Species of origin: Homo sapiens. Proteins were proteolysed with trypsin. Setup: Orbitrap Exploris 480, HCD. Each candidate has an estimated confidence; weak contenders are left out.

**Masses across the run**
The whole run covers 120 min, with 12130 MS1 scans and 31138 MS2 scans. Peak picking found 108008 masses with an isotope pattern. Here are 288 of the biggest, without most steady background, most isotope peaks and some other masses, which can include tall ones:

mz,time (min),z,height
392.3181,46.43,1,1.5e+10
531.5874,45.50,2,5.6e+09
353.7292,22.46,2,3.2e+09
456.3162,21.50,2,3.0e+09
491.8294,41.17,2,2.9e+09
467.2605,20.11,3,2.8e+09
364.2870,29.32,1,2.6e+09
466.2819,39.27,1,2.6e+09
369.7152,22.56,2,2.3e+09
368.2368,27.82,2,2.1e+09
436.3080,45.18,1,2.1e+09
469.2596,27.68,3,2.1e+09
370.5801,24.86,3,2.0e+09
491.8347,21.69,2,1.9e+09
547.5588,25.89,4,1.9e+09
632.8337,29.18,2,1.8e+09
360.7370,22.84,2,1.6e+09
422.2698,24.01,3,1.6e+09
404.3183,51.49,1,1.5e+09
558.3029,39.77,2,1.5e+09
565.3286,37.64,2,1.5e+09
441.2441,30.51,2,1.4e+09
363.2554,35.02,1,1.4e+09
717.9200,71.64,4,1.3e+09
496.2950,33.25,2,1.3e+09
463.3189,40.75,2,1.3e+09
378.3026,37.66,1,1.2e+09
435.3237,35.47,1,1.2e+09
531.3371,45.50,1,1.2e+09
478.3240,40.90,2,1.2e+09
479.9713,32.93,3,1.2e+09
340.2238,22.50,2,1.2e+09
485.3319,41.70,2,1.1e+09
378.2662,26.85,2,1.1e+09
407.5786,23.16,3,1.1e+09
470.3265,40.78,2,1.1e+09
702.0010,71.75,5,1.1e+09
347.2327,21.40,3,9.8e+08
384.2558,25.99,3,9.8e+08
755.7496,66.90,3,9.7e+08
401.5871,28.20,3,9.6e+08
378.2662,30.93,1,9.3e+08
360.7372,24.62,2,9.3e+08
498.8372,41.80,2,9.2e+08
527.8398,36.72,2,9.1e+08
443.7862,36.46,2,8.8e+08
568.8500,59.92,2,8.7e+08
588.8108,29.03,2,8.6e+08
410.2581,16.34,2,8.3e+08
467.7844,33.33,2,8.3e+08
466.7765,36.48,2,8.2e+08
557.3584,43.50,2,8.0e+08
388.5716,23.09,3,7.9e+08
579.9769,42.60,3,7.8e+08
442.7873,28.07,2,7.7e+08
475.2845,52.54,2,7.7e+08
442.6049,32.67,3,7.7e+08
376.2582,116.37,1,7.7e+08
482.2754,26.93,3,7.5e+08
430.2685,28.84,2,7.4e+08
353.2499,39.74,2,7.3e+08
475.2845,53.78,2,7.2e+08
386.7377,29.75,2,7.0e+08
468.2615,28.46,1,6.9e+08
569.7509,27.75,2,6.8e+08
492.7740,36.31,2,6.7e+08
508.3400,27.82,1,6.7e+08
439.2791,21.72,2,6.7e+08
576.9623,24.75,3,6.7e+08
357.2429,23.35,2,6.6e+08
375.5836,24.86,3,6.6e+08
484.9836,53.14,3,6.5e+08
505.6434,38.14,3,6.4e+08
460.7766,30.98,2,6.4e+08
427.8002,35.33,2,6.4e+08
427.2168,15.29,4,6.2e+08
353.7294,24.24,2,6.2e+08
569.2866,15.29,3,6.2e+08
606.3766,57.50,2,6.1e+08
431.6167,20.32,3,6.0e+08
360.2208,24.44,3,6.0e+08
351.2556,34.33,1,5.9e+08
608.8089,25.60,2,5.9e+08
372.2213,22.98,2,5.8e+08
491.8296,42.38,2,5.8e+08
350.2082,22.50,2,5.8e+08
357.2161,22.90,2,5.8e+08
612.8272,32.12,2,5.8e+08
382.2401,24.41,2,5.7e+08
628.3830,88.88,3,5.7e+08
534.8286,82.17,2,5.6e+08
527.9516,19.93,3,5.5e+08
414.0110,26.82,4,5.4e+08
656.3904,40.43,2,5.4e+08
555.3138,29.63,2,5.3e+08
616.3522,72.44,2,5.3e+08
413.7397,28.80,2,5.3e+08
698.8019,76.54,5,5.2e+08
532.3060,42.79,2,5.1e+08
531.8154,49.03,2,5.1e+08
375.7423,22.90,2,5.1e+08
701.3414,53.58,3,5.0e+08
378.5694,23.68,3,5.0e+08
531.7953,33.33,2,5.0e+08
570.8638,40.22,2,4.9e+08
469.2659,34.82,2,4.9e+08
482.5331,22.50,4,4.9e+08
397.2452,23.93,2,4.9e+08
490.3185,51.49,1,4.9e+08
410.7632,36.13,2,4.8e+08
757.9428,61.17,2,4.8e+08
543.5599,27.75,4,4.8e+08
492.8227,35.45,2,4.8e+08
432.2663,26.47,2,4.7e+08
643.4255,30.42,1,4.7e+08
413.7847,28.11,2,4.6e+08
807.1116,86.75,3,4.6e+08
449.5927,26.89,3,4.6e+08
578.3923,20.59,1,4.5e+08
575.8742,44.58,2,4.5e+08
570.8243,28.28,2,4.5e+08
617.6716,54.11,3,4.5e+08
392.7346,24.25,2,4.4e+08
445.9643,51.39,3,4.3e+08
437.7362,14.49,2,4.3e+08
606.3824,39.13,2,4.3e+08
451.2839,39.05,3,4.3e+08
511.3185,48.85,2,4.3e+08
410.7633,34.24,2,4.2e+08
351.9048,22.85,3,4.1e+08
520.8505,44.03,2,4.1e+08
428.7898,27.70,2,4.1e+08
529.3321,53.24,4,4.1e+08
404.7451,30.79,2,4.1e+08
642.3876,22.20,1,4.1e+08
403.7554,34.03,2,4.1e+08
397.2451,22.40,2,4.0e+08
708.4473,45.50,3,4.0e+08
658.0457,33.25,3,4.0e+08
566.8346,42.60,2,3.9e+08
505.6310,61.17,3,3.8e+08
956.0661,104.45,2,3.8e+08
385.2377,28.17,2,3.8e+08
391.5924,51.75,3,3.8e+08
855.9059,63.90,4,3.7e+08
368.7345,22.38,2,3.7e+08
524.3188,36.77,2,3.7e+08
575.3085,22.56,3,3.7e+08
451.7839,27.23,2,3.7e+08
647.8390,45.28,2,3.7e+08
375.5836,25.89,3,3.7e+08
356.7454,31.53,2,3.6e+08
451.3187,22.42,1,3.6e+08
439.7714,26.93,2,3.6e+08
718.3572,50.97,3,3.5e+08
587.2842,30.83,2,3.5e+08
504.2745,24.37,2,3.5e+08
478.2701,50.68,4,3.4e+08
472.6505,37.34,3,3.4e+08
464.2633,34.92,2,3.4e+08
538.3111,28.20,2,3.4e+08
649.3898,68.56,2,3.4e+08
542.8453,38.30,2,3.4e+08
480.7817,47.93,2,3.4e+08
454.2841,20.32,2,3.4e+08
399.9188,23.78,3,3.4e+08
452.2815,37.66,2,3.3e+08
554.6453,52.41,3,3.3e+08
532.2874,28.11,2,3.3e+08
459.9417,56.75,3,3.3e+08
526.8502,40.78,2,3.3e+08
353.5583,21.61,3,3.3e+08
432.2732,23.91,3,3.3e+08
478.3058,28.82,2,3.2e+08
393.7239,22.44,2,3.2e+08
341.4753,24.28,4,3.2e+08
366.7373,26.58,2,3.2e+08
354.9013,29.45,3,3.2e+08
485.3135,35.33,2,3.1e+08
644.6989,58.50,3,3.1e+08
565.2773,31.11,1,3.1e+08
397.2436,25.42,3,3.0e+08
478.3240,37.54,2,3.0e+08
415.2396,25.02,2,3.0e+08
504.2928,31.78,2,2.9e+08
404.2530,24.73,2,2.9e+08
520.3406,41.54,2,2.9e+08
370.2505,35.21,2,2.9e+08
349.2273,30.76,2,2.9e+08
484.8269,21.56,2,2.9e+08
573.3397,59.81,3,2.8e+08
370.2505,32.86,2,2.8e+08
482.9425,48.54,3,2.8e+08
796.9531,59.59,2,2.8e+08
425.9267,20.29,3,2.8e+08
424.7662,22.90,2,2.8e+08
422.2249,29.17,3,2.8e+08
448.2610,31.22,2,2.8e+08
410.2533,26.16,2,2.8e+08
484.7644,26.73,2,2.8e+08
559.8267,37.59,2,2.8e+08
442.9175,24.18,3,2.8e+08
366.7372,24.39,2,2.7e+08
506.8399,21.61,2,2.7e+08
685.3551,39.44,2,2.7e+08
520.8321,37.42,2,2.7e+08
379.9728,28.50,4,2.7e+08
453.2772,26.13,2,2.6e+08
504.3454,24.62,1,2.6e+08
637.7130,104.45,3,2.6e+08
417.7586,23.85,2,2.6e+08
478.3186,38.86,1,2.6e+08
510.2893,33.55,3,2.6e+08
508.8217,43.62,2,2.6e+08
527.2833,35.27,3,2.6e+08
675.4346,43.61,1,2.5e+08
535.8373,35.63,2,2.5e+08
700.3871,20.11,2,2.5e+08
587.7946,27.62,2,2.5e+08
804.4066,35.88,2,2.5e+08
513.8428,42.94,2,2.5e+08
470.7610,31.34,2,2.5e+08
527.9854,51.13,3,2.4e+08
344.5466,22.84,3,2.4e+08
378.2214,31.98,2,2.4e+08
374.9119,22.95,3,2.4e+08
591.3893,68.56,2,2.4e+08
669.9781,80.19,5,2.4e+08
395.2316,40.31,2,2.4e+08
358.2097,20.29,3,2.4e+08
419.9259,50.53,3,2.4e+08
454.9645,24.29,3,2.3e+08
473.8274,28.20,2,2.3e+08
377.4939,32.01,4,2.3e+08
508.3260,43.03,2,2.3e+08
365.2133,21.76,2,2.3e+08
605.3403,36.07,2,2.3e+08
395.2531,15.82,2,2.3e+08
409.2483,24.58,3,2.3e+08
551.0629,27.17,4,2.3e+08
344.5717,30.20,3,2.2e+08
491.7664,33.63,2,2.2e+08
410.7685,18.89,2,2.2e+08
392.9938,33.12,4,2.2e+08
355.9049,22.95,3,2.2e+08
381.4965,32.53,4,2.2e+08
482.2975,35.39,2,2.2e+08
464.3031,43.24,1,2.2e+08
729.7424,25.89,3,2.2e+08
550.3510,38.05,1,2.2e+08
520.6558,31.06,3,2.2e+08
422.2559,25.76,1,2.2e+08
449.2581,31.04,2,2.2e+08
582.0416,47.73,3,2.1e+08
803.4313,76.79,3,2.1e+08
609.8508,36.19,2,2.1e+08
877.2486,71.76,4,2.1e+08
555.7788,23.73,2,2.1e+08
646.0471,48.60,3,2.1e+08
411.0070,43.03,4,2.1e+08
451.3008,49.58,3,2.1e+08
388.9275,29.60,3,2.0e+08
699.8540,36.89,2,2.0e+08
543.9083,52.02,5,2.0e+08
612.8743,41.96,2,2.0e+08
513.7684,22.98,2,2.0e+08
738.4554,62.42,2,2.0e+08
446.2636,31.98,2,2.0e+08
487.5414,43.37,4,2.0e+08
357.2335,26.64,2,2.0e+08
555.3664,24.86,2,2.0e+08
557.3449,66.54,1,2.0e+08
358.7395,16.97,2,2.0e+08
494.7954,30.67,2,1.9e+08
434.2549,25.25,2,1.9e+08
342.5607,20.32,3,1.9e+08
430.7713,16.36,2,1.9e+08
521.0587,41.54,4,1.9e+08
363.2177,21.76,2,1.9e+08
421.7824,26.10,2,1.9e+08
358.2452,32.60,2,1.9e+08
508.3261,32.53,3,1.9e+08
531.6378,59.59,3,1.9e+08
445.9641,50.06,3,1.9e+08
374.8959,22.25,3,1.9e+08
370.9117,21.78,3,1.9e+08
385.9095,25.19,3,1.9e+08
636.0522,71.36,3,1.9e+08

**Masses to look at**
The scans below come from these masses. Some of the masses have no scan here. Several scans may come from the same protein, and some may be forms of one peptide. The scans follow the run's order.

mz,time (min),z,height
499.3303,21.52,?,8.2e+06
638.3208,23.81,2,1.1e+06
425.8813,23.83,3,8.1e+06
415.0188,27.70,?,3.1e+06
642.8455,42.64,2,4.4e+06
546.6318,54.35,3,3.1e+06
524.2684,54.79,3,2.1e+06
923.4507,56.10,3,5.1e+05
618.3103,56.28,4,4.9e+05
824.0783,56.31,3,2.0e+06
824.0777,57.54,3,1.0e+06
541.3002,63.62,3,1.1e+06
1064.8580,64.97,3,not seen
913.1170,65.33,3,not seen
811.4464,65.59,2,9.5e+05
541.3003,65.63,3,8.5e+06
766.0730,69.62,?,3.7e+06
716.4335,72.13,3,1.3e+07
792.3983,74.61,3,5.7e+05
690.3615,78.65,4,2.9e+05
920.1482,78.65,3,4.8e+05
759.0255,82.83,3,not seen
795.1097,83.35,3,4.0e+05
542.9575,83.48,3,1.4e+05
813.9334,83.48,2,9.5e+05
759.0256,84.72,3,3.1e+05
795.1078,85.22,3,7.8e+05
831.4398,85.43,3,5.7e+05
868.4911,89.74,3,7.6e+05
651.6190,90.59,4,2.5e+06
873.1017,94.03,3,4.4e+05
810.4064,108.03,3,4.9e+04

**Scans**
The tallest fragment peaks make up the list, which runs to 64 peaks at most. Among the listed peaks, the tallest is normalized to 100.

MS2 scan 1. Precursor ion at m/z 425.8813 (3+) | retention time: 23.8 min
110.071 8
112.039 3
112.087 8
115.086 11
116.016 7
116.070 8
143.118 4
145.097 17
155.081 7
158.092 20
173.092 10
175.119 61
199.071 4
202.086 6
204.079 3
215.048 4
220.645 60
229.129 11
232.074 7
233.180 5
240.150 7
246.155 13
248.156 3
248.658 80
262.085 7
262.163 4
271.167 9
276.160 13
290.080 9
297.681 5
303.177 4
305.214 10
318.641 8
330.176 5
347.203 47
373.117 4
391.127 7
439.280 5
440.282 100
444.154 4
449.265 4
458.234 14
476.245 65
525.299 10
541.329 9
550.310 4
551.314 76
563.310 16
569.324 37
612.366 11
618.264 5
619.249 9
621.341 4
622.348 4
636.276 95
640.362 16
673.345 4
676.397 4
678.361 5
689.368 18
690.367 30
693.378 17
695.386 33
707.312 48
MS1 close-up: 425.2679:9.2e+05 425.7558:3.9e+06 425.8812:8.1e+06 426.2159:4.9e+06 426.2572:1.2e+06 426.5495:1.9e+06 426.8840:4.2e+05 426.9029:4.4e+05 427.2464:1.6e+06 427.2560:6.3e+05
Peptide matches:
1. [+304.2071]-YTAC[+57.0215]ETAR [secure]
Matched peaks:
y1	175.119
y2	246.155
y3	347.203
y4	476.245
y5	636.276
y5 2+	318.641
y6	707.312
b2	569.324
b3	640.362
y1-NH3	158.092
y2-NH3	229.129
y3-NH3	330.176
y4-H2O	458.234
y5-H2O	618.264
y5-NH3	619.249
b2-H2O	551.314
b3-H2O	622.348
a1	440.282
a2	541.329
a3	612.366
int(TA-CO)	145.097
int(TA-H2O)	155.081
int(TA)	173.092
int(AC[+57.0215]-CO)	204.079
int(AC[+57.0215])	232.074
int(C[+57.0215]E-CO)	262.085
int(C[+57.0215]E)	290.080
int(C[+57.0215]ET-H2O)	373.117
int(C[+57.0215]ET)	391.127
imm R-NH3	112.087
whole tag	305.214

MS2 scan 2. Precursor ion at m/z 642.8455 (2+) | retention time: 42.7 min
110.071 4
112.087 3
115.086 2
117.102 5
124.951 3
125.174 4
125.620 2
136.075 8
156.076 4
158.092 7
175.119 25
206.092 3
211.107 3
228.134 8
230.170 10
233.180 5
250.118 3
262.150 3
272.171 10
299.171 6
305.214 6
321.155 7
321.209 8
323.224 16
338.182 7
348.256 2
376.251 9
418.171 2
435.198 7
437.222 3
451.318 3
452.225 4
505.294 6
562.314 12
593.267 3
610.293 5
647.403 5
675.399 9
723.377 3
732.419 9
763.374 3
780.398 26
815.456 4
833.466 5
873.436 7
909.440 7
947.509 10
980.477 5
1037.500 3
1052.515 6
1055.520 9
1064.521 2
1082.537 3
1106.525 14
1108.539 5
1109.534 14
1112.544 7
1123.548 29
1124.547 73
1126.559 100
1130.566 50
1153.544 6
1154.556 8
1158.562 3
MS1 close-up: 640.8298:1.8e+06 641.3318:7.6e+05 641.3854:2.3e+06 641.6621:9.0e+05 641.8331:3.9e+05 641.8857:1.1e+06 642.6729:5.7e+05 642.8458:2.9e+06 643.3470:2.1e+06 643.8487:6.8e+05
Peptide matches:
1. [+304.2071]-AEGLGTNYR [secure]
Matched peaks:
y1	175.119
y2	338.182
y3	452.225
y5	610.293
y6	723.377
y7	780.398
y8	909.440
b1	376.251
b2	505.294
b3	562.314
b4	675.399
b5	732.419
b6	833.466
b7	947.509
y1-NH3	158.092
y2-NH3	321.155
y3-NH3	435.198
y5-NH3	593.267
y7-NH3	763.374
b6-H2O	815.456
a1	348.256
a4	647.403
int(GLG)	228.134
imm R-NH3	112.087
imm Y	136.075
whole tag	305.214

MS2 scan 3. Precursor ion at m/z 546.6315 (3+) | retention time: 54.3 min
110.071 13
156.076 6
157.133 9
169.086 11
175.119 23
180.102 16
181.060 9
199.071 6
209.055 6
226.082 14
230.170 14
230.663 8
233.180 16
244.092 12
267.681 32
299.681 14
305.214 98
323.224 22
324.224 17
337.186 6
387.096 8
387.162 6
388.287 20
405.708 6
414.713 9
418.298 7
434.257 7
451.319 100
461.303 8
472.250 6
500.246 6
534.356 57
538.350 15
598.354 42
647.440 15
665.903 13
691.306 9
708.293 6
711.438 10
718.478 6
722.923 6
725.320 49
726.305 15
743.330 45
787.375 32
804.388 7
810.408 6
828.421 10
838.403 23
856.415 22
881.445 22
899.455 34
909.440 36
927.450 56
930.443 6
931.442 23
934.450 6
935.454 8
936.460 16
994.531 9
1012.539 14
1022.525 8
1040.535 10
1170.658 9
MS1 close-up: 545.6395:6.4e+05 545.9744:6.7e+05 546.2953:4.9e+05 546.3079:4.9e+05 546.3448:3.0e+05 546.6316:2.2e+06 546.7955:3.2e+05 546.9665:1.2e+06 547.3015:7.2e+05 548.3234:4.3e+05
Peptide matches:
1. ENLDRDIALM[+15.9949]K[+304.2071] [secure]
Matched peaks:
y1	451.319
y2	598.354
y2 2+	299.681
y3	711.438
b2	244.092
b6	743.330
b7	856.415
b8	927.450
b9	1040.535
y2-CH4SO	534.356
y2-CH4SO 2+	267.681
y3-CH4SO	647.440
y4-CH4SO	718.478
b2-H2O	226.082
b6-H2O	725.320
b6-NH3	726.305
b7-H2O	838.403
b8-H2O	909.440
b9-H2O	1022.525
a7	828.421
a8	899.455
a9	1012.539
int(DRD)	387.162
int(LDRD)	500.246
whole tag	305.214

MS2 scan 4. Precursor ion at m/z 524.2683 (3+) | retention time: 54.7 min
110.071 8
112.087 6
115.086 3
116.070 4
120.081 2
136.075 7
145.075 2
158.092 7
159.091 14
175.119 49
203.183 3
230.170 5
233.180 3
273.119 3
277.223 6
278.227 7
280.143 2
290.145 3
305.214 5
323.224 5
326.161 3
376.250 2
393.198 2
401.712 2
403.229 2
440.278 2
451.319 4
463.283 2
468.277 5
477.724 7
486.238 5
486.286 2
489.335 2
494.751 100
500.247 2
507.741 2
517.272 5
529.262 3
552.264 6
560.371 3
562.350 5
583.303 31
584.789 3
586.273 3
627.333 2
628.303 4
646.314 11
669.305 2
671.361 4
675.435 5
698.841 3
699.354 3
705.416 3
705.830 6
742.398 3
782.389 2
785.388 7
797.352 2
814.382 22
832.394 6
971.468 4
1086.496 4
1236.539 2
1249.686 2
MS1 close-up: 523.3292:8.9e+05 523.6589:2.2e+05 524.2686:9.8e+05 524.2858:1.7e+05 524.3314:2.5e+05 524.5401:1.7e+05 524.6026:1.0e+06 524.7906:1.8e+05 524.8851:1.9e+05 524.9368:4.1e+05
Peptide matches:
1. [+304.2071]-YN[+0.9840]WRENLDR [secure]
Matched peaks:
y1	175.119
y2	290.145
y3	403.229
y4	517.272
y5	646.314
y6 2+	401.712
y7 2+	494.751
y8 2+	552.264
b1	468.277
b2	583.303
b6 2+	584.789
b8 2+	698.841
y1-NH3	158.092
y2-NH3	273.119
y4-NH3	500.247
y5-H2O	628.303
y6-NH3	785.388
y6-NH3 2+	393.198
y7-NH3	971.468
y7-NH3 2+	486.238
y8-NH3	1086.496
a1	440.278
int(WREN)	586.273
imm R-NH3	112.087
imm Y	136.075
imm W	159.091
whole tag	305.214

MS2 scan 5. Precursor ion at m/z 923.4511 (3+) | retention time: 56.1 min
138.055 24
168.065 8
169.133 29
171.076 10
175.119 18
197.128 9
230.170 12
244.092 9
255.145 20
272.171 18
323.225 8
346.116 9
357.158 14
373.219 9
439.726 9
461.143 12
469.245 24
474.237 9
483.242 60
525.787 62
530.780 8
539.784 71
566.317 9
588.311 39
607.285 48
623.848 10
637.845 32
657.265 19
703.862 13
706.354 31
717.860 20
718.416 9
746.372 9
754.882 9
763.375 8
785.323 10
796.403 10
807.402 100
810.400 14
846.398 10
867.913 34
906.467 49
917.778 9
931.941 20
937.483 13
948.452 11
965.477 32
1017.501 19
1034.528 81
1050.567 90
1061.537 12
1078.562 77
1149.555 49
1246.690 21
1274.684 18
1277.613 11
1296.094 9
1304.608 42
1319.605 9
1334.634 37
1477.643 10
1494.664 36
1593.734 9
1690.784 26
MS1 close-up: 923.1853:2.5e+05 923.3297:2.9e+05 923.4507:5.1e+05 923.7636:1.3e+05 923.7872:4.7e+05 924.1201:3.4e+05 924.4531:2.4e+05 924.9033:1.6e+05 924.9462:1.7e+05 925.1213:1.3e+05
Peptide matches:
1. [+304.2071]-RQEC[+57.0215]SIPVC[+57.0215]GQDQVTVAM[+31.9898]TPR [probable]
Matched peaks:
y1	175.119
y2	272.171
y3	373.219
y5	607.285
y6	706.354
y7	807.402
y8	906.467
y9	1034.528
y10	1149.555
y11	1277.613
y12	1334.634
y13	1494.664
y14	1593.734
y15	1690.784
b3	718.416
b4 2+	439.726
b5	965.477
b5 2+	483.242
b6	1078.562
b6 2+	539.784
b7 2+	588.311
b8	1274.684
b8 2+	637.845
b9 2+	717.860
b10 2+	746.372
b11 2+	810.400
b12 2+	867.913
b13 2+	931.941
y2-NH3	255.145
y9-NH3	1017.501
y13-NH3	1477.643
b5-NH3	948.452
b5-H2O 2+	474.237
b6-NH3	1061.537
b6-H2O 2+	530.780
a5	937.483
a6	1050.567
a8	1246.690
parent-NH3 3+	917.778
int(PV-CO)	169.133
int(PV)	197.128
int(QD)	244.092
int(C[+57.0215]GQ)	346.116
int(PVC[+57.0215])	357.158
int(C[+57.0215]GQD)	461.143
int(PVC[+57.0215]GQD)	657.265

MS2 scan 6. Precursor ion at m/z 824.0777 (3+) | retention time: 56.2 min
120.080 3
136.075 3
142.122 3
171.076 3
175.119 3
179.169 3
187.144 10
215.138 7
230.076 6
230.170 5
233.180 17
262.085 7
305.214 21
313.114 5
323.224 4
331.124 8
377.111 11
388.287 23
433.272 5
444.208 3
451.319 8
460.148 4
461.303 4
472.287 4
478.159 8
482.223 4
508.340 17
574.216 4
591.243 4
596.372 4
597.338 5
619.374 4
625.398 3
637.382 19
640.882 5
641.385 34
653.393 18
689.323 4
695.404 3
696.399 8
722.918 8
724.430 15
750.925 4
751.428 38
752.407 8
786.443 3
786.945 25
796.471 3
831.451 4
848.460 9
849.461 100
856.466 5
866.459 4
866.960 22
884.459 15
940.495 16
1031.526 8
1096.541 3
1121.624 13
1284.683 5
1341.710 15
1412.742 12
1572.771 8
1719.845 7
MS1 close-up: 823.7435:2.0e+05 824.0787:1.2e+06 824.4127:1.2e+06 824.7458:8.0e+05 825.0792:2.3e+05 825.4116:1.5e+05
Peptide matches:
1. ITDNM[+15.9949]FC[+57.0215]AGYK[+304.2071]PDEGK[+304.2071] [secure]
Matched peaks:
y1	451.319
y2	508.340
y3	637.382
y4	752.407
y5	849.461
y6 2+	641.385
y7 2+	722.918
y8 2+	751.428
y9 2+	786.945
y10 2+	866.960
y11 2+	940.495
b2	215.138
b4	444.208
b5	591.243
y3-H2O	619.374
y5-H2O	831.451
b5-NH3	574.216
a2	187.144
int(DN)	230.076
int(NM[+15.9949])	262.085
int(TDN-H2O)	313.114
int(TDN)	331.124
int(DNM[+15.9949])	377.111
int(TDNM[+15.9949])	478.159
int(YK[+304.2071])	596.372
int(GYK[+304.2071])	653.393
int(AGYK[+304.2071])	724.430
imm F	120.080
imm Y	136.075
whole tag	305.214

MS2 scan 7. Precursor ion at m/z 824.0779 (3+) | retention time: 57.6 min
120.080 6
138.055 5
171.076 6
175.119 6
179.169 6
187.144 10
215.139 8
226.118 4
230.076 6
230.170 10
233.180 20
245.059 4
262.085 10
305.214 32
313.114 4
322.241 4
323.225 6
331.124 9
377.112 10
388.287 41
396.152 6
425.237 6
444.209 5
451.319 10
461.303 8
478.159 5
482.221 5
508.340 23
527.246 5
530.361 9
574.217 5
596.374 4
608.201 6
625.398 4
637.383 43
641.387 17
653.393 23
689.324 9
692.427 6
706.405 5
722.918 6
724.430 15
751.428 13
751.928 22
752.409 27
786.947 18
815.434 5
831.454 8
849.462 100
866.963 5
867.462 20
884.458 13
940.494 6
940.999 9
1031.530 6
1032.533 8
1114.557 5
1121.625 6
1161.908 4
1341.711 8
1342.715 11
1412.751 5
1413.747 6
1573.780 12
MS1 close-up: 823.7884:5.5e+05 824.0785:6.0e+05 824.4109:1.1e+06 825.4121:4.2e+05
The same precursor as scan 6. Shared peaks include scan 6's y4, y5, y6 2+, y7 2+, y8 2+, y9 2+, y10 2+ and y11 2+.
Peptide matches:
1. ITDNM[+15.9949]FC[+57.0215]AGYK[+304.2071]PDEGK[+304.2071] [secure]
Matched peaks:
y1	451.319
y2	508.340
y3	637.383
y4	752.409
y5	849.462
y5 2+	425.237
y6 2+	641.387
y7 2+	722.918
y8 2+	751.428
y9 2+	786.947
y10 2+	866.963
y11 2+	940.494
b2	215.139
b4	444.209
y5-H2O	831.454
b5-CH4SO	527.246
b5-NH3	574.217
a2	187.144
int(DN)	230.076
int(NM[+15.9949])	262.085
int(TDN-H2O)	313.114
int(TDN)	331.124
int(DNM[+15.9949])	377.112
int(TDNM[+15.9949])	478.159
int(K[+304.2071]P)	530.361
int(YK[+304.2071])	596.374
int(GYK[+304.2071])	653.393
int(AGYK[+304.2071])	724.430
imm F	120.080
whole tag	305.214
y8 2+ M+1	751.928
y11 2+ M+1	940.999

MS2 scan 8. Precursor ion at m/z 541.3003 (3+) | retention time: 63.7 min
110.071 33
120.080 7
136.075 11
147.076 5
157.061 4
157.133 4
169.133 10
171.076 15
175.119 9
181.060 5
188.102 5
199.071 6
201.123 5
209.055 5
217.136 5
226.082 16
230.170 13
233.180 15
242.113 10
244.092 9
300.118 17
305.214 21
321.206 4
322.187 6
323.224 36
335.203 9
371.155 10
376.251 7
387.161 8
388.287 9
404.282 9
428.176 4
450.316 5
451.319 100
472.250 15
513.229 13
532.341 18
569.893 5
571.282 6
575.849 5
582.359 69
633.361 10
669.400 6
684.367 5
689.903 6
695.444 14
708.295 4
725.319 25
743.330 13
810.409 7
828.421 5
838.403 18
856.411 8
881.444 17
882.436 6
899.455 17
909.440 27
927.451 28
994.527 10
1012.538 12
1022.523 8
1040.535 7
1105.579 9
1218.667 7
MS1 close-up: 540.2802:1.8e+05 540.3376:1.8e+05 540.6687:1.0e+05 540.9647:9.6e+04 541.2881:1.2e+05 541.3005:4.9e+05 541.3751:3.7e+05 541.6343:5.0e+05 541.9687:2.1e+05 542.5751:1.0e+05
Against scan 3, this peptide measures about 15.99 Da lighter. Recurring here: that scan's b2, b6, b7, b8, b9 and y1. Shifted by that mass: that scan's y2 to 582.359, y3 to 695.444.
Peptide matches:
1. ENLDRDIALMK[+304.2071] [secure]
Matched peaks:
y1	451.319
y2	582.359
y3	695.444
y7 2+	575.849
y8 2+	633.361
y9 2+	689.903
b2	244.092
b6	743.330
b7	856.411
b8	927.451
b9	1040.535
b2-H2O	226.082
b6-H2O	725.319
b7-H2O	838.403
b8-H2O	909.440
b9-H2O	1022.523
a7	828.421
a8	899.455
a9	1012.538
int(DRD)	387.161
whole tag	305.214

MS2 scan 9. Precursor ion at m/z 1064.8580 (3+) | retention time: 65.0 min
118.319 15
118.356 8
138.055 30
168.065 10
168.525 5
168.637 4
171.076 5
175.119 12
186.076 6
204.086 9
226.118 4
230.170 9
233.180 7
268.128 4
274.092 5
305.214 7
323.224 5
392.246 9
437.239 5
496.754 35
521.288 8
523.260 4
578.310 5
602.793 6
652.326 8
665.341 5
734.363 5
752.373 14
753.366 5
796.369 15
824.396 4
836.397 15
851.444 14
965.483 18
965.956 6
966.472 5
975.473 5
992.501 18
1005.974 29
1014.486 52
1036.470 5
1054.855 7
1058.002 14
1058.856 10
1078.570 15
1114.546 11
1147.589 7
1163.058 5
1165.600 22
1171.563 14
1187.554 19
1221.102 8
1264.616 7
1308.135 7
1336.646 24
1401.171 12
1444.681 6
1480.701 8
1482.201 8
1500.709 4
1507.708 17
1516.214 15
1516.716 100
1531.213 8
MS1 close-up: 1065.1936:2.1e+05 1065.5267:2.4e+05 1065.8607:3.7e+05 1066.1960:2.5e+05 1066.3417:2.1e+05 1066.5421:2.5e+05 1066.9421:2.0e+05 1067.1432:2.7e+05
Peptide matches:
1. [+304.2071]-SEGSSVNLSPPLEQC[+57.0215]VPDRGQQYQGR [secure]
Matched peaks:
y1	175.119
y4	523.260
y7	836.397
y8	992.501
y8 2+	496.754
y10 2+	602.793
y11 2+	652.326
y13 2+	796.369
y16 2+	965.956
y17 2+	1014.486
y18 2+	1058.002
y19 2+	1114.546
y20 2+	1171.563
y21 2+	1221.102
y22 2+	1264.616
y23 2+	1308.135
y24 2+	1336.646
y25 2+	1401.171
b1	392.246
b2	521.288
b3	578.310
b4	665.341
b5	752.373
b6	851.444
b7	965.483
b8	1078.570
b9	1165.600
y8-NH3	975.473
y10-NH3	1187.554
y17-NH3 2+	1005.974
y20-NH3 2+	1163.058
b5-H2O	734.363
b9-H2O	1147.589
b25-H2O 2+	1500.709
parent-H2O 3+	1058.856
int(PPLE)	437.239
whole tag	305.214

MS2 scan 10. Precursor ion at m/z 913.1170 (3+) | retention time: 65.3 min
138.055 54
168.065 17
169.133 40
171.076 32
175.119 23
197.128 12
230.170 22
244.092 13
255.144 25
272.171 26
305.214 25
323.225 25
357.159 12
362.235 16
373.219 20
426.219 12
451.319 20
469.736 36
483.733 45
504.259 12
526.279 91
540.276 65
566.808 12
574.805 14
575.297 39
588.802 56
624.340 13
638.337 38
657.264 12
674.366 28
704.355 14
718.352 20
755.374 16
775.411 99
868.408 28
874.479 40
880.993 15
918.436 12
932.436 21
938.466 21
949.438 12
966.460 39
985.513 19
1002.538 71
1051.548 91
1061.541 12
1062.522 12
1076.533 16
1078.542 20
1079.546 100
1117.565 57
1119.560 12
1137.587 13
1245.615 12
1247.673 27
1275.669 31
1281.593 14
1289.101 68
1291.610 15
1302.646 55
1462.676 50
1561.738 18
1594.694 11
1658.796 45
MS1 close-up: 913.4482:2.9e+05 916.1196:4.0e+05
Relative to scan 5, the neutral mass is about 31.00 Da lighter. Shared peaks include scan 5's y1, y2 and y3.
Peptide matches:
1. [+304.2071]-RQ[+0.9840]EC[+57.0215]SIPVC[+57.0215]GQDQVTVAMTPR [probable]
Matched peaks:
y1	175.119
y2	272.171
y3	373.219
y4	504.259
y5	575.297
y6	674.366
y7	775.411
y8	874.479
y9	1002.538
y10	1117.565
y11	1245.615
y12	1302.646
y13	1462.676
y14	1561.738
y15	1658.796
b5	966.460
b5 2+	483.733
b6	1079.546
b6 2+	540.276
b7 2+	588.802
b8	1275.669
b8 2+	638.337
b9 2+	718.352
b12 2+	868.408
b13 2+	932.436
y2-NH3	255.144
y9-NH3	985.513
b5-NH3	949.438
b6-H2O	1061.541
b6-NH3	1062.522
a5	938.466
a6	1051.548
a8	1247.673
int(PV-CO)	169.133
int(PV)	197.128
int(QD)	244.092
int(PVC[+57.0215])	357.159
int(PVC[+57.0215]GQD)	657.264
whole tag	305.214

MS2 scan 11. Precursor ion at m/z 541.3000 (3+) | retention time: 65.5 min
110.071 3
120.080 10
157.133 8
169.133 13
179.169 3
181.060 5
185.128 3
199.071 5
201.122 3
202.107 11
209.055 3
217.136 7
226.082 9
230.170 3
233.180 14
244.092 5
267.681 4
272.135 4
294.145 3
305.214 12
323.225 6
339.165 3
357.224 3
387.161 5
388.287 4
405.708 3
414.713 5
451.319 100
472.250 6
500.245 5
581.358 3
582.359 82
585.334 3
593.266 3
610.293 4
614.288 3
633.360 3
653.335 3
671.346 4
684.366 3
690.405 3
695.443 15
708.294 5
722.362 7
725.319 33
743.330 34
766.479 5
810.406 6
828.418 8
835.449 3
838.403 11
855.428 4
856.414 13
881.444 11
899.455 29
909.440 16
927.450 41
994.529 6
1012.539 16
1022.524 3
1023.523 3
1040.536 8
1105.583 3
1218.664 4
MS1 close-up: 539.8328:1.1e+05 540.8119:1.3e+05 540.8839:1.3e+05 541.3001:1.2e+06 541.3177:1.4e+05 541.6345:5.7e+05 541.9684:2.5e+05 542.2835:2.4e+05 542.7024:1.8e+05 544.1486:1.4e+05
Same precursor as scan 8, but 2 min later. Shared peaks include scan 8's b6, b7, b8, b9, y1, y2, y3 and y8 2+.
Peptide matches:
1. ENLDRDIALMK[+304.2071] [secure]
Matched peaks:
y1	451.319
y2	582.359
y3	695.443
y4	766.479
y8 2+	633.360
b2	244.092
b6	743.330
b7	856.414
b8	927.450
b9	1040.536
b2-H2O	226.082
b3-H2O	339.165
b5-H2O	610.293
b6-H2O	725.319
b7-H2O	838.403
b8-H2O	909.440
b9-H2O	1022.524
a7	828.418
a8	899.455
a9	1012.539
int(IA-CO)	157.133
int(IA)	185.128
int(DR)	272.135
int(DRD)	387.161
int(LDRD)	500.245
whole tag	305.214
b9-H2O M+1	1023.523

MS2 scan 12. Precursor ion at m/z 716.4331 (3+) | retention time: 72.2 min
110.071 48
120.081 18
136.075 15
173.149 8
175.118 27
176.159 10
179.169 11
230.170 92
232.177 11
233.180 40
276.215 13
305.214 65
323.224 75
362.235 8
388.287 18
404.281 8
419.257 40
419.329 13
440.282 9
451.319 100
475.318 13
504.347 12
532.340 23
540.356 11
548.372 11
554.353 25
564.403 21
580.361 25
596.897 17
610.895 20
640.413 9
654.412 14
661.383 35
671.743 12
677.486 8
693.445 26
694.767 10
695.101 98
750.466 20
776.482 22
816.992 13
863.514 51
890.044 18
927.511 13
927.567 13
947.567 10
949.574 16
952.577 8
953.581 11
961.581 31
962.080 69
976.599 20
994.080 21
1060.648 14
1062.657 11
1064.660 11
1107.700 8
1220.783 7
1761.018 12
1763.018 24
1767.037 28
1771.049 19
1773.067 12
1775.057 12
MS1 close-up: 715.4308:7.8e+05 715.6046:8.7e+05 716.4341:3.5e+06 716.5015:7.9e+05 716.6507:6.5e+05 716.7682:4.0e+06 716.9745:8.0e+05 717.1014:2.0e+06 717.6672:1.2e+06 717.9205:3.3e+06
Peptide matches:
1. [+304.2071]-NIE[+14.0157]K[+304.2071]ISM[+15.9949]LEK[+304.2071] [probable]
Matched peaks:
y1	451.319
y2	580.361
y3	693.445
y5	927.511
b1	419.257
b2	532.340
b4	1107.700
b4 2+	554.353
b5	1220.783
b5 2+	610.895
b6 2+	654.412
y4-CH4SO	776.482
y5-CH4SO	863.514
y6-CH4SO	976.599
a2	504.347
parent-CH4SO 3+	695.101
whole tag	305.214

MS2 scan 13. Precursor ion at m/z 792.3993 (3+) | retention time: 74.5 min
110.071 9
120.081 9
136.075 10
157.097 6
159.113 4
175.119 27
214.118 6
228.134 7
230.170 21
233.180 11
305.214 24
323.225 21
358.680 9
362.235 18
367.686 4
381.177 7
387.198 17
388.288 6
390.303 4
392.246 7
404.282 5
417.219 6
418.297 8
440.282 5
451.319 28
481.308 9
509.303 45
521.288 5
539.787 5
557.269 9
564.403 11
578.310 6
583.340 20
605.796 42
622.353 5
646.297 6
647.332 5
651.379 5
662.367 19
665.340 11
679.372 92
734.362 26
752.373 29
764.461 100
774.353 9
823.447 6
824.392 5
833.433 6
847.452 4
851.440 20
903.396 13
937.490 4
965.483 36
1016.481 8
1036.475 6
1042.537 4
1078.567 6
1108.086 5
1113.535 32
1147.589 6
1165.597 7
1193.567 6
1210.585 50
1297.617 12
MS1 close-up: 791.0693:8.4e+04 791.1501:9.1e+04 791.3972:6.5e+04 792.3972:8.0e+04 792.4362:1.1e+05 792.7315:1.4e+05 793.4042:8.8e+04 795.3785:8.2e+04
Against scan 9, this peptide measures about 817.38 Da lighter. The peaks in common include that scan's b3, b4, b5, b6, b7, b8, b9 and y1. Shifted by that mass, divided by the ion's charge: scan 9's y16 2+ to 557.269 (y9 2+ here), y17 2+ to 605.796 (y10 2+ here).
Peptide matches:
1. [+304.2071]-SEGSSVNLSPPLEQC[+57.0215]VPDR [secure]
Matched peaks:
y1	175.119
y3	387.198
y5	646.297
y6	774.353
y7	903.396
y8	1016.481
y9	1113.535
y9 2+	557.269
y10	1210.585
y10 2+	605.796
y11	1297.617
b1	392.246
b2	521.288
b3	578.310
b4	665.340
b5	752.373
b6	851.440
b7	965.483
b8	1078.567
b9	1165.597
y10-NH3	1193.567
b4-H2O	647.332
b5-H2O	734.362
b6-H2O	833.433
b9-H2O	1147.589
a6	823.447
a7	937.490
int(VN)	214.118
int(NL)	228.134
whole tag	305.214

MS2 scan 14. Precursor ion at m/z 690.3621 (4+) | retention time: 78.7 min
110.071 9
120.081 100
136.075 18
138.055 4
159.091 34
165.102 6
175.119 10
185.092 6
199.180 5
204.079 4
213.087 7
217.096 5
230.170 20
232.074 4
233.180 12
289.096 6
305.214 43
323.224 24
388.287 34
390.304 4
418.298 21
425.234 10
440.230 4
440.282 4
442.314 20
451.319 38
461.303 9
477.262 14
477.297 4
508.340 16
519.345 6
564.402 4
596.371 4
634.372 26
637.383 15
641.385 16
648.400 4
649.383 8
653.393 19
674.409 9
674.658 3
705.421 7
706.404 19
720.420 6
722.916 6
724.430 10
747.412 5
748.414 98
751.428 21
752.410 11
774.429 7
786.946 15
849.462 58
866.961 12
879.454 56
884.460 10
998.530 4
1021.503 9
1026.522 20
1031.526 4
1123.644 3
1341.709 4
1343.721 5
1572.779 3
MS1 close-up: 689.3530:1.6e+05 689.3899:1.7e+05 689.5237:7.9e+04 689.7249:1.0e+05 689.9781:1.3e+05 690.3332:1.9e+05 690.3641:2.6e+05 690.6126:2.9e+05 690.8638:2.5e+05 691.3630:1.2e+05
Relative to scan 7, this peptide measures about 288.21 Da heavier. Shared peaks include that scan's y4, y5, y5 2+, y6 2+, y7 2+, y8 2+, y9 2+ and y10 2+.
Peptide matches:
1. [+304.2071]-ITDNMFC[+57.0215]AGYK[+304.2071]PDEGK[+304.2071] [secure]
Matched peaks:
y1	451.319
y2	508.340
y3	637.383
y4	752.410
y5	849.462
y5 2+	425.234
y6 2+	641.385
y7 2+	722.916
y8 2+	751.428
y9 2+	786.946
y10 2+	866.961
b1	418.298
b2	519.345
b3	634.372
b4	748.414
b5	879.454
b6	1026.522
a1	390.304
a4	720.420
a6	998.530
int(PD-CO)	185.092
int(C[+57.0215]A-CO)	204.079
int(PD)	213.087
int(C[+57.0215]A)	232.074
int(C[+57.0215]AG)	289.096
int(YK[+304.2071])	596.371
int(GYK[+304.2071])	653.393
int(AGYK[+304.2071])	724.430
int(K[+304.2071]PDE)	774.429
imm F	120.081
imm Y	136.075
whole tag	305.214

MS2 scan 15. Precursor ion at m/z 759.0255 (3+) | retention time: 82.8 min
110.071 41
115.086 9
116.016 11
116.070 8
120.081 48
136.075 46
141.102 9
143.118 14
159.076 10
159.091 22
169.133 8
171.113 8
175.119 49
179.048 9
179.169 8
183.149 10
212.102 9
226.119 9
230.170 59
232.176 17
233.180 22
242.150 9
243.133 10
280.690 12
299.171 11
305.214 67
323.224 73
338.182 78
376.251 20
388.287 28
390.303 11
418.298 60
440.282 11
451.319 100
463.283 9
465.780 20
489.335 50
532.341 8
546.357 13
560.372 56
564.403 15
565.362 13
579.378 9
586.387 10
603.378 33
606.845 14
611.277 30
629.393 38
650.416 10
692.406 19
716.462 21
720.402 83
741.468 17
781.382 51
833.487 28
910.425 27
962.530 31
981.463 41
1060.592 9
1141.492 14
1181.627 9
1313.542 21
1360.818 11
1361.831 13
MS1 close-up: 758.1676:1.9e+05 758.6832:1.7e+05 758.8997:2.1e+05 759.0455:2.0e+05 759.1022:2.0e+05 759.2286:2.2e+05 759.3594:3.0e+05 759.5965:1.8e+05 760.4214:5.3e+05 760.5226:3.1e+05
Peptide matches:
1. [+304.2071]-LAAC[+57.0215]LEGN[+0.9840]C[+57.0215]AEGLGTN[+0.9840]YR [probable]
Matched peaks:
y1	175.119
y2	338.182
y5	611.277
y7	781.382
y8	910.425
y9	981.463
y10	1141.492
y12	1313.542
b1	418.298
b2	489.335
b3	560.372
b4	720.402
b5	833.487
b6	962.530
a1	390.303
a4	692.406
int(GL-CO)	143.118
int(GT)	159.076
int(GL)	171.113
int(LE)	243.133
imm Y	136.075
whole tag	305.214

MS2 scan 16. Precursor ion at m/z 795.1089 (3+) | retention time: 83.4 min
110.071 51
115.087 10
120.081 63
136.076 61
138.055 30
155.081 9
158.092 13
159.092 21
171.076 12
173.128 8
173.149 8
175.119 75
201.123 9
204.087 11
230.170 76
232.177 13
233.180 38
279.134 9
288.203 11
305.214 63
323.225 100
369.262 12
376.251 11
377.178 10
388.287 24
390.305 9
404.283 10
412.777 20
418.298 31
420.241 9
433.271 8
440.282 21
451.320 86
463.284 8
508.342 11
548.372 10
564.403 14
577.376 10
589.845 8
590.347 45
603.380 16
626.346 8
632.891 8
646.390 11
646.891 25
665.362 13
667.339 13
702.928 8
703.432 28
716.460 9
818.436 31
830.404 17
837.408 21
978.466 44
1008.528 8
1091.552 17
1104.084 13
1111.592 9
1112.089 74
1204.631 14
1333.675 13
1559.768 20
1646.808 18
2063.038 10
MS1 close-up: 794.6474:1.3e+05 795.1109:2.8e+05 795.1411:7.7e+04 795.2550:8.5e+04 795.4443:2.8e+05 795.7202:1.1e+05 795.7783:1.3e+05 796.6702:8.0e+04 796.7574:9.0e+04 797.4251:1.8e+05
Peptide matches:
1. [+304.2071]-K[+304.2071]SPQ[+0.9840]ELLC[+57.0215]GASLISDR [probable]
Matched peaks:
y1	175.119
y3	377.178
y8	818.436
y9	978.466
y10	1091.552
y11	1204.631
y12	1333.675
y12 2+	667.339
y14	1559.768
y15	1646.808
b1 2+	369.262
b2 2+	412.777
b5 2+	590.347
b6 2+	646.891
b7 2+	703.432
y1-NH3	158.092
whole tag	305.214

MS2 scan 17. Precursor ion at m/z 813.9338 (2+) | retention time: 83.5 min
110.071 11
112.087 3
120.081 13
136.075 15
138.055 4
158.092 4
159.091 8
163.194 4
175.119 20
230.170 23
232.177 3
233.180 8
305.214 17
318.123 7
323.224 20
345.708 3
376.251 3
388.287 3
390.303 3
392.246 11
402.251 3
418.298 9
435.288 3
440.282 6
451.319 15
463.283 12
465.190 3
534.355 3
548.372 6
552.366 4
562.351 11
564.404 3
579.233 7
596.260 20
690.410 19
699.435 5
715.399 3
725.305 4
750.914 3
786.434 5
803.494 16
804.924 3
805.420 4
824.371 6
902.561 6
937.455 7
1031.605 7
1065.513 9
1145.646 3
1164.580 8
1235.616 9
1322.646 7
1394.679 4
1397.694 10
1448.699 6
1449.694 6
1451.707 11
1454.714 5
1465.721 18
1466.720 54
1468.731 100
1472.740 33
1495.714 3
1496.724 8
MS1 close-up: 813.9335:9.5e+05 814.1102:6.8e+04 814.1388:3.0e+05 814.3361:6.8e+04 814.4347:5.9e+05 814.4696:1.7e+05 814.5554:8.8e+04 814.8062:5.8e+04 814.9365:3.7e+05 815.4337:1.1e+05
Peptide matches:
1. [+304.2071]-SAVQLVENFC[+57.0215]R [secure]
Matched peaks:
y1	175.119
y4	596.260
y5	725.305
y6	824.371
y7	937.455
y8	1065.513
y9	1164.580
y10	1235.616
b1	392.246
b2	463.283
b3	562.351
b4	690.410
b5	803.494
b6	902.561
b7	1031.605
b8	1145.646
y1-NH3	158.092
y2-NH3	318.123
y3-NH3	465.190
y4-NH3	579.233
a2	435.288
a3	534.355
parent-H2O 2+	804.924
parent-NH3 2+	805.420
int(VQLV)	440.282
imm R-NH3	112.087
imm F	120.081
whole tag	305.214

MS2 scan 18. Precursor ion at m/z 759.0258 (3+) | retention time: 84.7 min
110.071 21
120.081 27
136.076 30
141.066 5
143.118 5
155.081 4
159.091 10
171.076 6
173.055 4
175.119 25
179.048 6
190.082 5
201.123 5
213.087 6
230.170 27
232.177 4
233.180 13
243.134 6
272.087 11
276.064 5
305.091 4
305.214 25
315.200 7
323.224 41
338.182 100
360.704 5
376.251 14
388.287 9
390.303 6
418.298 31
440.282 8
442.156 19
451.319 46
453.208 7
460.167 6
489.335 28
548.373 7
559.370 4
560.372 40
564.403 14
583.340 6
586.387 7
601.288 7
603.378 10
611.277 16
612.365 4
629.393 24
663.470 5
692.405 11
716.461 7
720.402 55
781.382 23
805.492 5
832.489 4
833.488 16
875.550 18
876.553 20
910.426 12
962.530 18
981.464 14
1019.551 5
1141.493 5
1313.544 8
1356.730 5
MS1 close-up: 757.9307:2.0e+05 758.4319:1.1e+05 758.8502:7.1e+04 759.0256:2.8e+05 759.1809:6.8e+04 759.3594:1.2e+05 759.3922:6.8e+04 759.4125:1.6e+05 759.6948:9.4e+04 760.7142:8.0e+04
The same precursor as scan 15, but 2 min later. The peaks in common include that scan's y1, y2, y5, y7, y8, y9, y10 and y12.
Peptide matches:
1. [+304.2071]-LAAC[+57.0215]LEGN[+0.9840]C[+57.0215]AEGLGTN[+0.9840]YR [secure]
Matched peaks:
y1	175.119
y2	338.182
y3	453.208
y5	611.277
y7	781.382
y8	910.426
y9	981.464
y10	1141.493
y12	1313.544
b1	418.298
b2	489.335
b3	560.372
b4	720.402
b5	833.488
b6	962.530
b7	1019.551
a1	390.303
a4	692.405
a5	805.492
int(GN[+0.9840])	173.055
int(LE)	243.134
int(N[+0.9840]C[+57.0215])	276.064
imm Y	136.076
whole tag	305.214

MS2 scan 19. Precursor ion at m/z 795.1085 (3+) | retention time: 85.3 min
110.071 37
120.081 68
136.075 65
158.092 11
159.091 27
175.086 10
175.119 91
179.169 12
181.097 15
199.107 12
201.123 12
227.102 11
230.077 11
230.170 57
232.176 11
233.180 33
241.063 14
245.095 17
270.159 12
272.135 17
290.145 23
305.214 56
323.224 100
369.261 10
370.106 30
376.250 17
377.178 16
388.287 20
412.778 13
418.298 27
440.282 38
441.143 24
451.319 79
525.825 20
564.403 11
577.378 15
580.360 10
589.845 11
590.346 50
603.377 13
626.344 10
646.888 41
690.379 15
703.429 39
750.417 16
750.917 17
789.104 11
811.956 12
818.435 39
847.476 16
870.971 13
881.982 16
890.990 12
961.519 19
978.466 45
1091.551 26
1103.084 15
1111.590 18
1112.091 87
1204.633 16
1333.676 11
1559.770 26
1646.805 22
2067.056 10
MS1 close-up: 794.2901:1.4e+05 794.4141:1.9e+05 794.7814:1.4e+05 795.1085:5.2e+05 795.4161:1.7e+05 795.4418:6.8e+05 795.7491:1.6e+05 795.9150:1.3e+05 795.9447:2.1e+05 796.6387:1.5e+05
The same precursor as scan 16, but 2 min later. The peaks in common include scan 16's y3, y8, y9, y10, y11, y12, y14 and y15.
Peptide matches:
1. [+304.2071]-K[+304.2071]SPQ[+0.9840]ELLC[+57.0215]GASLISDR [probable]
Matched peaks:
y1	175.119
y2	290.145
y3	377.178
y6	690.379
y8	818.435
y9	978.466
y10	1091.551
y11	1204.633
y12	1333.676
y14	1559.770
y15	1646.805
b1 2+	369.261
b2 2+	412.778
b4 2+	525.825
b5 2+	590.346
b6 2+	646.888
b7 2+	703.429
b9 2+	811.956
b10 2+	847.476
b11 2+	890.990
y1-NH3	158.092
y2-H2O	272.135
b11-H2O 2+	881.982
parent-H2O 3+	789.104
whole tag	305.214

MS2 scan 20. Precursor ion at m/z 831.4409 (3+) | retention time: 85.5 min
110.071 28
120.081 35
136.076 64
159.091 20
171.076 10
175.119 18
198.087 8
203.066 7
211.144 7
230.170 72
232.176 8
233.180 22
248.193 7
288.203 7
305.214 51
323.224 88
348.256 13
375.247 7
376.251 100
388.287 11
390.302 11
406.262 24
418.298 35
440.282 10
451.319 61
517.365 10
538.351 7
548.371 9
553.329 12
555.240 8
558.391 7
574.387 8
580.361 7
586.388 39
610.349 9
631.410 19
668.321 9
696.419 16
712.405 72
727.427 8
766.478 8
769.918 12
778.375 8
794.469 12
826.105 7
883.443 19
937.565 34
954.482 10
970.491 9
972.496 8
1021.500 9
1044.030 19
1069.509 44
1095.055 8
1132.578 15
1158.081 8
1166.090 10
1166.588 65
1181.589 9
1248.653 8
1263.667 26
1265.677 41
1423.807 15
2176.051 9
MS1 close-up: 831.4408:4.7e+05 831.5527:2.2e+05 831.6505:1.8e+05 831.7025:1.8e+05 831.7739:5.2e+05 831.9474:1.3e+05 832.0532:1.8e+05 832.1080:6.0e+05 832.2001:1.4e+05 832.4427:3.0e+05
Peptide matches:
1. [+304.2071]-TFGSGEADC[+57.0215]GLRPLFEK[+304.2071] [secure]
Matched peaks:
y1	451.319
y2	580.361
y3	727.427
y5	937.565
y9	1423.807
y9 2+	712.405
y10 2+	769.918
y15 2+	970.491
y16 2+	1044.030
b1	406.262
b2	553.329
b3	610.349
b6	883.443
b7	954.482
b8	1069.509
b12 2+	778.375
b16 2+	1021.500
imm F	120.081
whole tag	305.214

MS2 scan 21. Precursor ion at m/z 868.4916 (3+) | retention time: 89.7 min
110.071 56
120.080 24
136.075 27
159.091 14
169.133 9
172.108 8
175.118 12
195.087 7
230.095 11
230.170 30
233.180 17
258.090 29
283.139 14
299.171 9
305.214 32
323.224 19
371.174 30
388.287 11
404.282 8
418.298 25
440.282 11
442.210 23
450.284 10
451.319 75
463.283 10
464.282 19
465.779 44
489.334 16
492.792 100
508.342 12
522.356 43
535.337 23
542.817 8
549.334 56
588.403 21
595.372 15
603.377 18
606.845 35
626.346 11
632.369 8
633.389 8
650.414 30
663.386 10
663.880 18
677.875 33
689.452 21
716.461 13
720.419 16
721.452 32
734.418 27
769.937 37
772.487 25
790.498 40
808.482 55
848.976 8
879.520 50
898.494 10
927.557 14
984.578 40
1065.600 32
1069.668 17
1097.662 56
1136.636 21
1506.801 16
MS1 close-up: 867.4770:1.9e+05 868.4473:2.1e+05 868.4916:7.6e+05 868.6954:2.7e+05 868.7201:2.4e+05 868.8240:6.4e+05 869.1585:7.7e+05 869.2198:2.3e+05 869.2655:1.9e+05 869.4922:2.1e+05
Peptide matches:
1. [+304.2071]-LAVTTHGLPC[+57.0215]LAWASAQAK[+304.2071] [secure]
Matched peaks:
y1	451.319
y2	522.356
y3	650.414
y4	721.452
y5	808.482
y6	879.520
y7	1065.600
y8	1136.636
y11	1506.801
b1	418.298
b2	489.334
b3	588.403
b4	689.452
b5	790.498
b6	927.557
b6 2+	464.282
b7	984.578
b7 2+	492.792
b8	1097.662
b8 2+	549.334
b10 2+	677.875
b11 2+	734.418
b12 2+	769.937
b14 2+	898.494
y3-NH3	633.389
b5-H2O	772.487
a8	1069.668
int(HG)	195.087
int(PC[+57.0215]-CO)	230.095
int(PC[+57.0215])	258.090
int(LPC[+57.0215])	371.174
int(PC[+57.0215]LA)	442.210
imm H	110.071
imm W	159.091
whole tag	305.214

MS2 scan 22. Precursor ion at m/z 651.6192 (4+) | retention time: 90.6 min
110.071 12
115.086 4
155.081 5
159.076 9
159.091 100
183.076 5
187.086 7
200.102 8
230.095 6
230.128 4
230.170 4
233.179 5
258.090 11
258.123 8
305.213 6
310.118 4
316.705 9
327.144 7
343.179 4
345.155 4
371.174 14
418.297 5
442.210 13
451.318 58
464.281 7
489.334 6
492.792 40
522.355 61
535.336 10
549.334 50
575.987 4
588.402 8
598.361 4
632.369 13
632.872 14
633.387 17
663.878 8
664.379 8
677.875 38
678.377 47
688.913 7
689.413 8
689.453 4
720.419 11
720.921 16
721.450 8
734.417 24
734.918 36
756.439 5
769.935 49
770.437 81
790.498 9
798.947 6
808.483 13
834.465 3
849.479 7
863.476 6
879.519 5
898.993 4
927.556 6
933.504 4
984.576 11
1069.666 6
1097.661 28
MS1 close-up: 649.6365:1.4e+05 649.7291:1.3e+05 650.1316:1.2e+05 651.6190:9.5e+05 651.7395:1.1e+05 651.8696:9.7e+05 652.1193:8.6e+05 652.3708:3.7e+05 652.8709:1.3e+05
Same neutral mass as scan 21, in a different charge state. Recurring here: that scan's b10 2+, b11 2+, b12 2+, y1, y2, y4, y5 and y6.
Peptide matches:
1. [+304.2071]-LAVTTHGLPC[+57.0215]LAWASAQAK[+304.2071] [secure]
Matched peaks:
y1	451.318
y2	522.355
y4	721.450
y5	808.483
y6	879.519
b1	418.297
b2	489.334
b3	588.402
b4	689.453
b5	790.498
b6	927.556
b6 2+	464.281
b7	984.576
b7 2+	492.792
b8	1097.661
b8 2+	549.334
b10 2+	677.875
b11 2+	734.417
b12 2+	769.935
y3-NH3	633.387
a8	1069.666
int(AS)	159.076
int(AQ)	200.102
int(PC[+57.0215]-CO)	230.095
int(AW-CO)	230.128
int(PC[+57.0215])	258.090
int(AW)	258.123
int(C[+57.0215]LA)	345.155
int(LPC[+57.0215])	371.174
int(PC[+57.0215]LA)	442.210
imm H	110.071
imm W	159.091
whole tag	305.213
b10 2+ M+1	678.377
b11 2+ M+1	734.918
b12 2+ M+1	770.437

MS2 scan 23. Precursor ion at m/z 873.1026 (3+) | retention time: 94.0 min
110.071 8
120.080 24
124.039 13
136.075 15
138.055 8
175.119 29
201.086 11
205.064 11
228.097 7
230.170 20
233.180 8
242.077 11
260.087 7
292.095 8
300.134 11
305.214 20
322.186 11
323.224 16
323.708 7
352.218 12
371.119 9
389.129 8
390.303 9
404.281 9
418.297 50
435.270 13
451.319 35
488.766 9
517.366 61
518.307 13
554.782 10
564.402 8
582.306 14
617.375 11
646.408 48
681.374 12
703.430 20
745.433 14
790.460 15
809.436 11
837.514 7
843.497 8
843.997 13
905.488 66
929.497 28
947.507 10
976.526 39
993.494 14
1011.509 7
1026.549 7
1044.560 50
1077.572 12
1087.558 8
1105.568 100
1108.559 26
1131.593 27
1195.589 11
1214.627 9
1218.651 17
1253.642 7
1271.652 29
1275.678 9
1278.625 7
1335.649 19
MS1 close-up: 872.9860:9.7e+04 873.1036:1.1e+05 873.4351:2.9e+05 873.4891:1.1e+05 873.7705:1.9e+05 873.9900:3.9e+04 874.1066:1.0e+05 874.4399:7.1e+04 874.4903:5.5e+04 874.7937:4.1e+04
Peptide matches:
1. [+304.2071]-IVEGSDAEIGM[+15.9949]SPWQVM[+31.9898]LFR [uncertain]
2. [+304.2071]-IVEGSDAEIGM[+15.9949]SPW[+31.9898]QVMLFR [outside chance]
Matched peaks (first sequence):
y1	175.119
y2	322.186
y3	435.270
y7	1011.509
y8	1108.559
y8 2+	554.782
y9	1195.589
b1	418.297
b2	517.366
b3	646.408
b4	703.430
b5	790.460
b6	905.488
b7	976.526
b8	1105.568
b9	1218.651
b10	1275.678
y10-CH4SO	1278.625
y11-CH4SO	1335.649
b8-H2O	1087.558
a1	390.303
a8	1077.572
int(AE)	201.086
int(GM[+15.9949])	205.064
int(GSD-H2O)	242.077
int(GSD)	260.087
int(GM[+15.9949]S)	292.095
int(EGSD)	389.129
imm F	120.080
whole tag	305.214

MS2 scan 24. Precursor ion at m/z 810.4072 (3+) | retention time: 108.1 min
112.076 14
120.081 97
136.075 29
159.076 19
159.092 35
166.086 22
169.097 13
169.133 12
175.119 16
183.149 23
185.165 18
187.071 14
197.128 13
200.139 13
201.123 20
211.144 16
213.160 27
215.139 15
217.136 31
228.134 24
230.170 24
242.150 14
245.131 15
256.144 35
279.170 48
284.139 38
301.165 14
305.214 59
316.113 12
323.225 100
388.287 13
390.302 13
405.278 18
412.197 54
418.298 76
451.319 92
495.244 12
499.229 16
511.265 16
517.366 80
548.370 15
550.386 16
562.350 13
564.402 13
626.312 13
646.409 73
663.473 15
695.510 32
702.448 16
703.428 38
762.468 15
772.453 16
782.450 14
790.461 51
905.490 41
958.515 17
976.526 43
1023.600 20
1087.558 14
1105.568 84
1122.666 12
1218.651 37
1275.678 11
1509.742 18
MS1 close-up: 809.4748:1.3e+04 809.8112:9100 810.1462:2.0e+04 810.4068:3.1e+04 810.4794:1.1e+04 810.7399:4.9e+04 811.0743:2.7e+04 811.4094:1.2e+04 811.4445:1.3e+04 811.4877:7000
Peptide matches:
1. [+304.2071]-IVEGSDAEIGM[+15.9949]SPWQVMLF [favoured]
2. [+304.2071]-IVEGSDAEIGMSPWQVM[+15.9949]LF [outside chance]
3. [+304.2071]-IVEGSDAEIGMSPW[+15.9949]QVMLF [outside chance]
4. [+304.2071]-IVEGSDAEIGMSP[+15.9949]WQVMLF [outside chance]
Matched peaks (first sequence):
y1	166.086
y2	279.170
b1	418.298
b2	517.366
b3	646.409
b4	703.428
b5	790.461
b6	905.490
b7	976.526
b8	1105.568
b9	1218.651
b10	1275.678
b12	1509.742
b5-H2O	772.453
b7-H2O	958.515
b8-H2O	1087.558
a1	390.302
a5	762.468
int(EG-CO)	159.076
int(EG)	187.071
int(QV-CO)	200.139
int(ML-CO)	217.136
int(QV)	228.134
int(ML)	245.131
int(PW-CO)	256.144
int(PW)	284.139
int(DAE)	316.113
int(PWQ)	412.197
int(SPWQ)	499.229
int(PWQV)	511.265
imm F	120.081
imm W	159.092
whole tag	305.214

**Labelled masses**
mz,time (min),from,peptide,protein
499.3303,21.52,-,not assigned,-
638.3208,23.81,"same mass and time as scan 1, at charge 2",[+304.2071]-YTAC[+57.0215]ETAR,F2
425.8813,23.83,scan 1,[+304.2071]-YTAC[+57.0215]ETAR,F2
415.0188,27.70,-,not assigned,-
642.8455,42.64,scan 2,[+304.2071]-AEGLGTNYR,F2
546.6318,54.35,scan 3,ENLDRDIALM[+15.9949]K[+304.2071],F2
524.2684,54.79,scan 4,[+304.2071]-YN[+0.9840]WRENLDR,F2
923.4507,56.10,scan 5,[+304.2071]-RQEC[+57.0215]SIPVC[+57.0215]GQDQVTVAM[+31.9898]TPR,F2
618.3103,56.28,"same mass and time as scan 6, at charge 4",ITDNM[+15.9949]FC[+57.0215]AGYK[+304.2071]PDEGK[+304.2071],F2
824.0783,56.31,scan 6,ITDNM[+15.9949]FC[+57.0215]AGYK[+304.2071]PDEGK[+304.2071],F2
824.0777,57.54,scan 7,ITDNM[+15.9949]FC[+57.0215]AGYK[+304.2071]PDEGK[+304.2071],F2
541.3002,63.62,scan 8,ENLDRDIALMK[+304.2071],F2
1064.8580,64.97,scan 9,[+304.2071]-SEGSSVNLSPPLEQC[+57.0215]VPDRGQQYQGR,F2
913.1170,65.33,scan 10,[+304.2071]-RQ[+0.9840]EC[+57.0215]SIPVC[+57.0215]GQDQVTVAMTPR,F2
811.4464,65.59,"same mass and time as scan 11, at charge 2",ENLDRDIALMK[+304.2071],F2
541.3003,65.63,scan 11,ENLDRDIALMK[+304.2071],F2
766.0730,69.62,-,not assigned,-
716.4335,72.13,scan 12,[+304.2071]-NIE[+14.0157]K[+304.2071]ISM[+15.9949]LEK[+304.2071],F2
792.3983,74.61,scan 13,[+304.2071]-SEGSSVNLSPPLEQC[+57.0215]VPDR,F2
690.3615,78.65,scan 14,[+304.2071]-ITDNMFC[+57.0215]AGYK[+304.2071]PDEGK[+304.2071],F2
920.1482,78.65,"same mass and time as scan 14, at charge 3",[+304.2071]-ITDNMFC[+57.0215]AGYK[+304.2071]PDEGK[+304.2071],F2
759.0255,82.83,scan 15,[+304.2071]-LAAC[+57.0215]LEGN[+0.9840]C[+57.0215]AEGLGTN[+0.9840]YR,F2
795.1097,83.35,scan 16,[+304.2071]-K[+304.2071]SPQ[+0.9840]ELLC[+57.0215]GASLISDR,F2
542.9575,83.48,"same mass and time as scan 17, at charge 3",[+304.2071]-SAVQLVENFC[+57.0215]R,F2
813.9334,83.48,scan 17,[+304.2071]-SAVQLVENFC[+57.0215]R,F2
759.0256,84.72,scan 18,[+304.2071]-LAAC[+57.0215]LEGN[+0.9840]C[+57.0215]AEGLGTN[+0.9840]YR,F2
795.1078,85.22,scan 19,[+304.2071]-K[+304.2071]SPQ[+0.9840]ELLC[+57.0215]GASLISDR,F2
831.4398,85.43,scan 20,[+304.2071]-TFGSGEADC[+57.0215]GLRPLFEK[+304.2071],F2
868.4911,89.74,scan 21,[+304.2071]-LAVTTHGLPC[+57.0215]LAWASAQAK[+304.2071],F2
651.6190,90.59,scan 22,[+304.2071]-LAVTTHGLPC[+57.0215]LAWASAQAK[+304.2071],F2
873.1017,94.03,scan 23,[+304.2071]-IVEGSDAEIGM[+15.9949]SPWQVM[+31.9898]LFR (site uncertain),F2
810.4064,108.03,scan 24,[+304.2071]-IVEGSDAEIGM[+15.9949]SPWQVMLF (site uncertain),F2

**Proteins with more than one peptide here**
- Scans 1, 2, 3, 4, 5, 6, 7, 8, 9, 10, 11, 12, 13, 14, 15, 16, 17, 18, 19, 20, 21, 22, 23 and 24: 16 peptides of Prothrombin (F2, P00734). These scans cover residues 87-94, 100-117, 178-243, 253-263, 328-344, 364-399, 437-446, 453-467 and 544-559 of its 622 residues.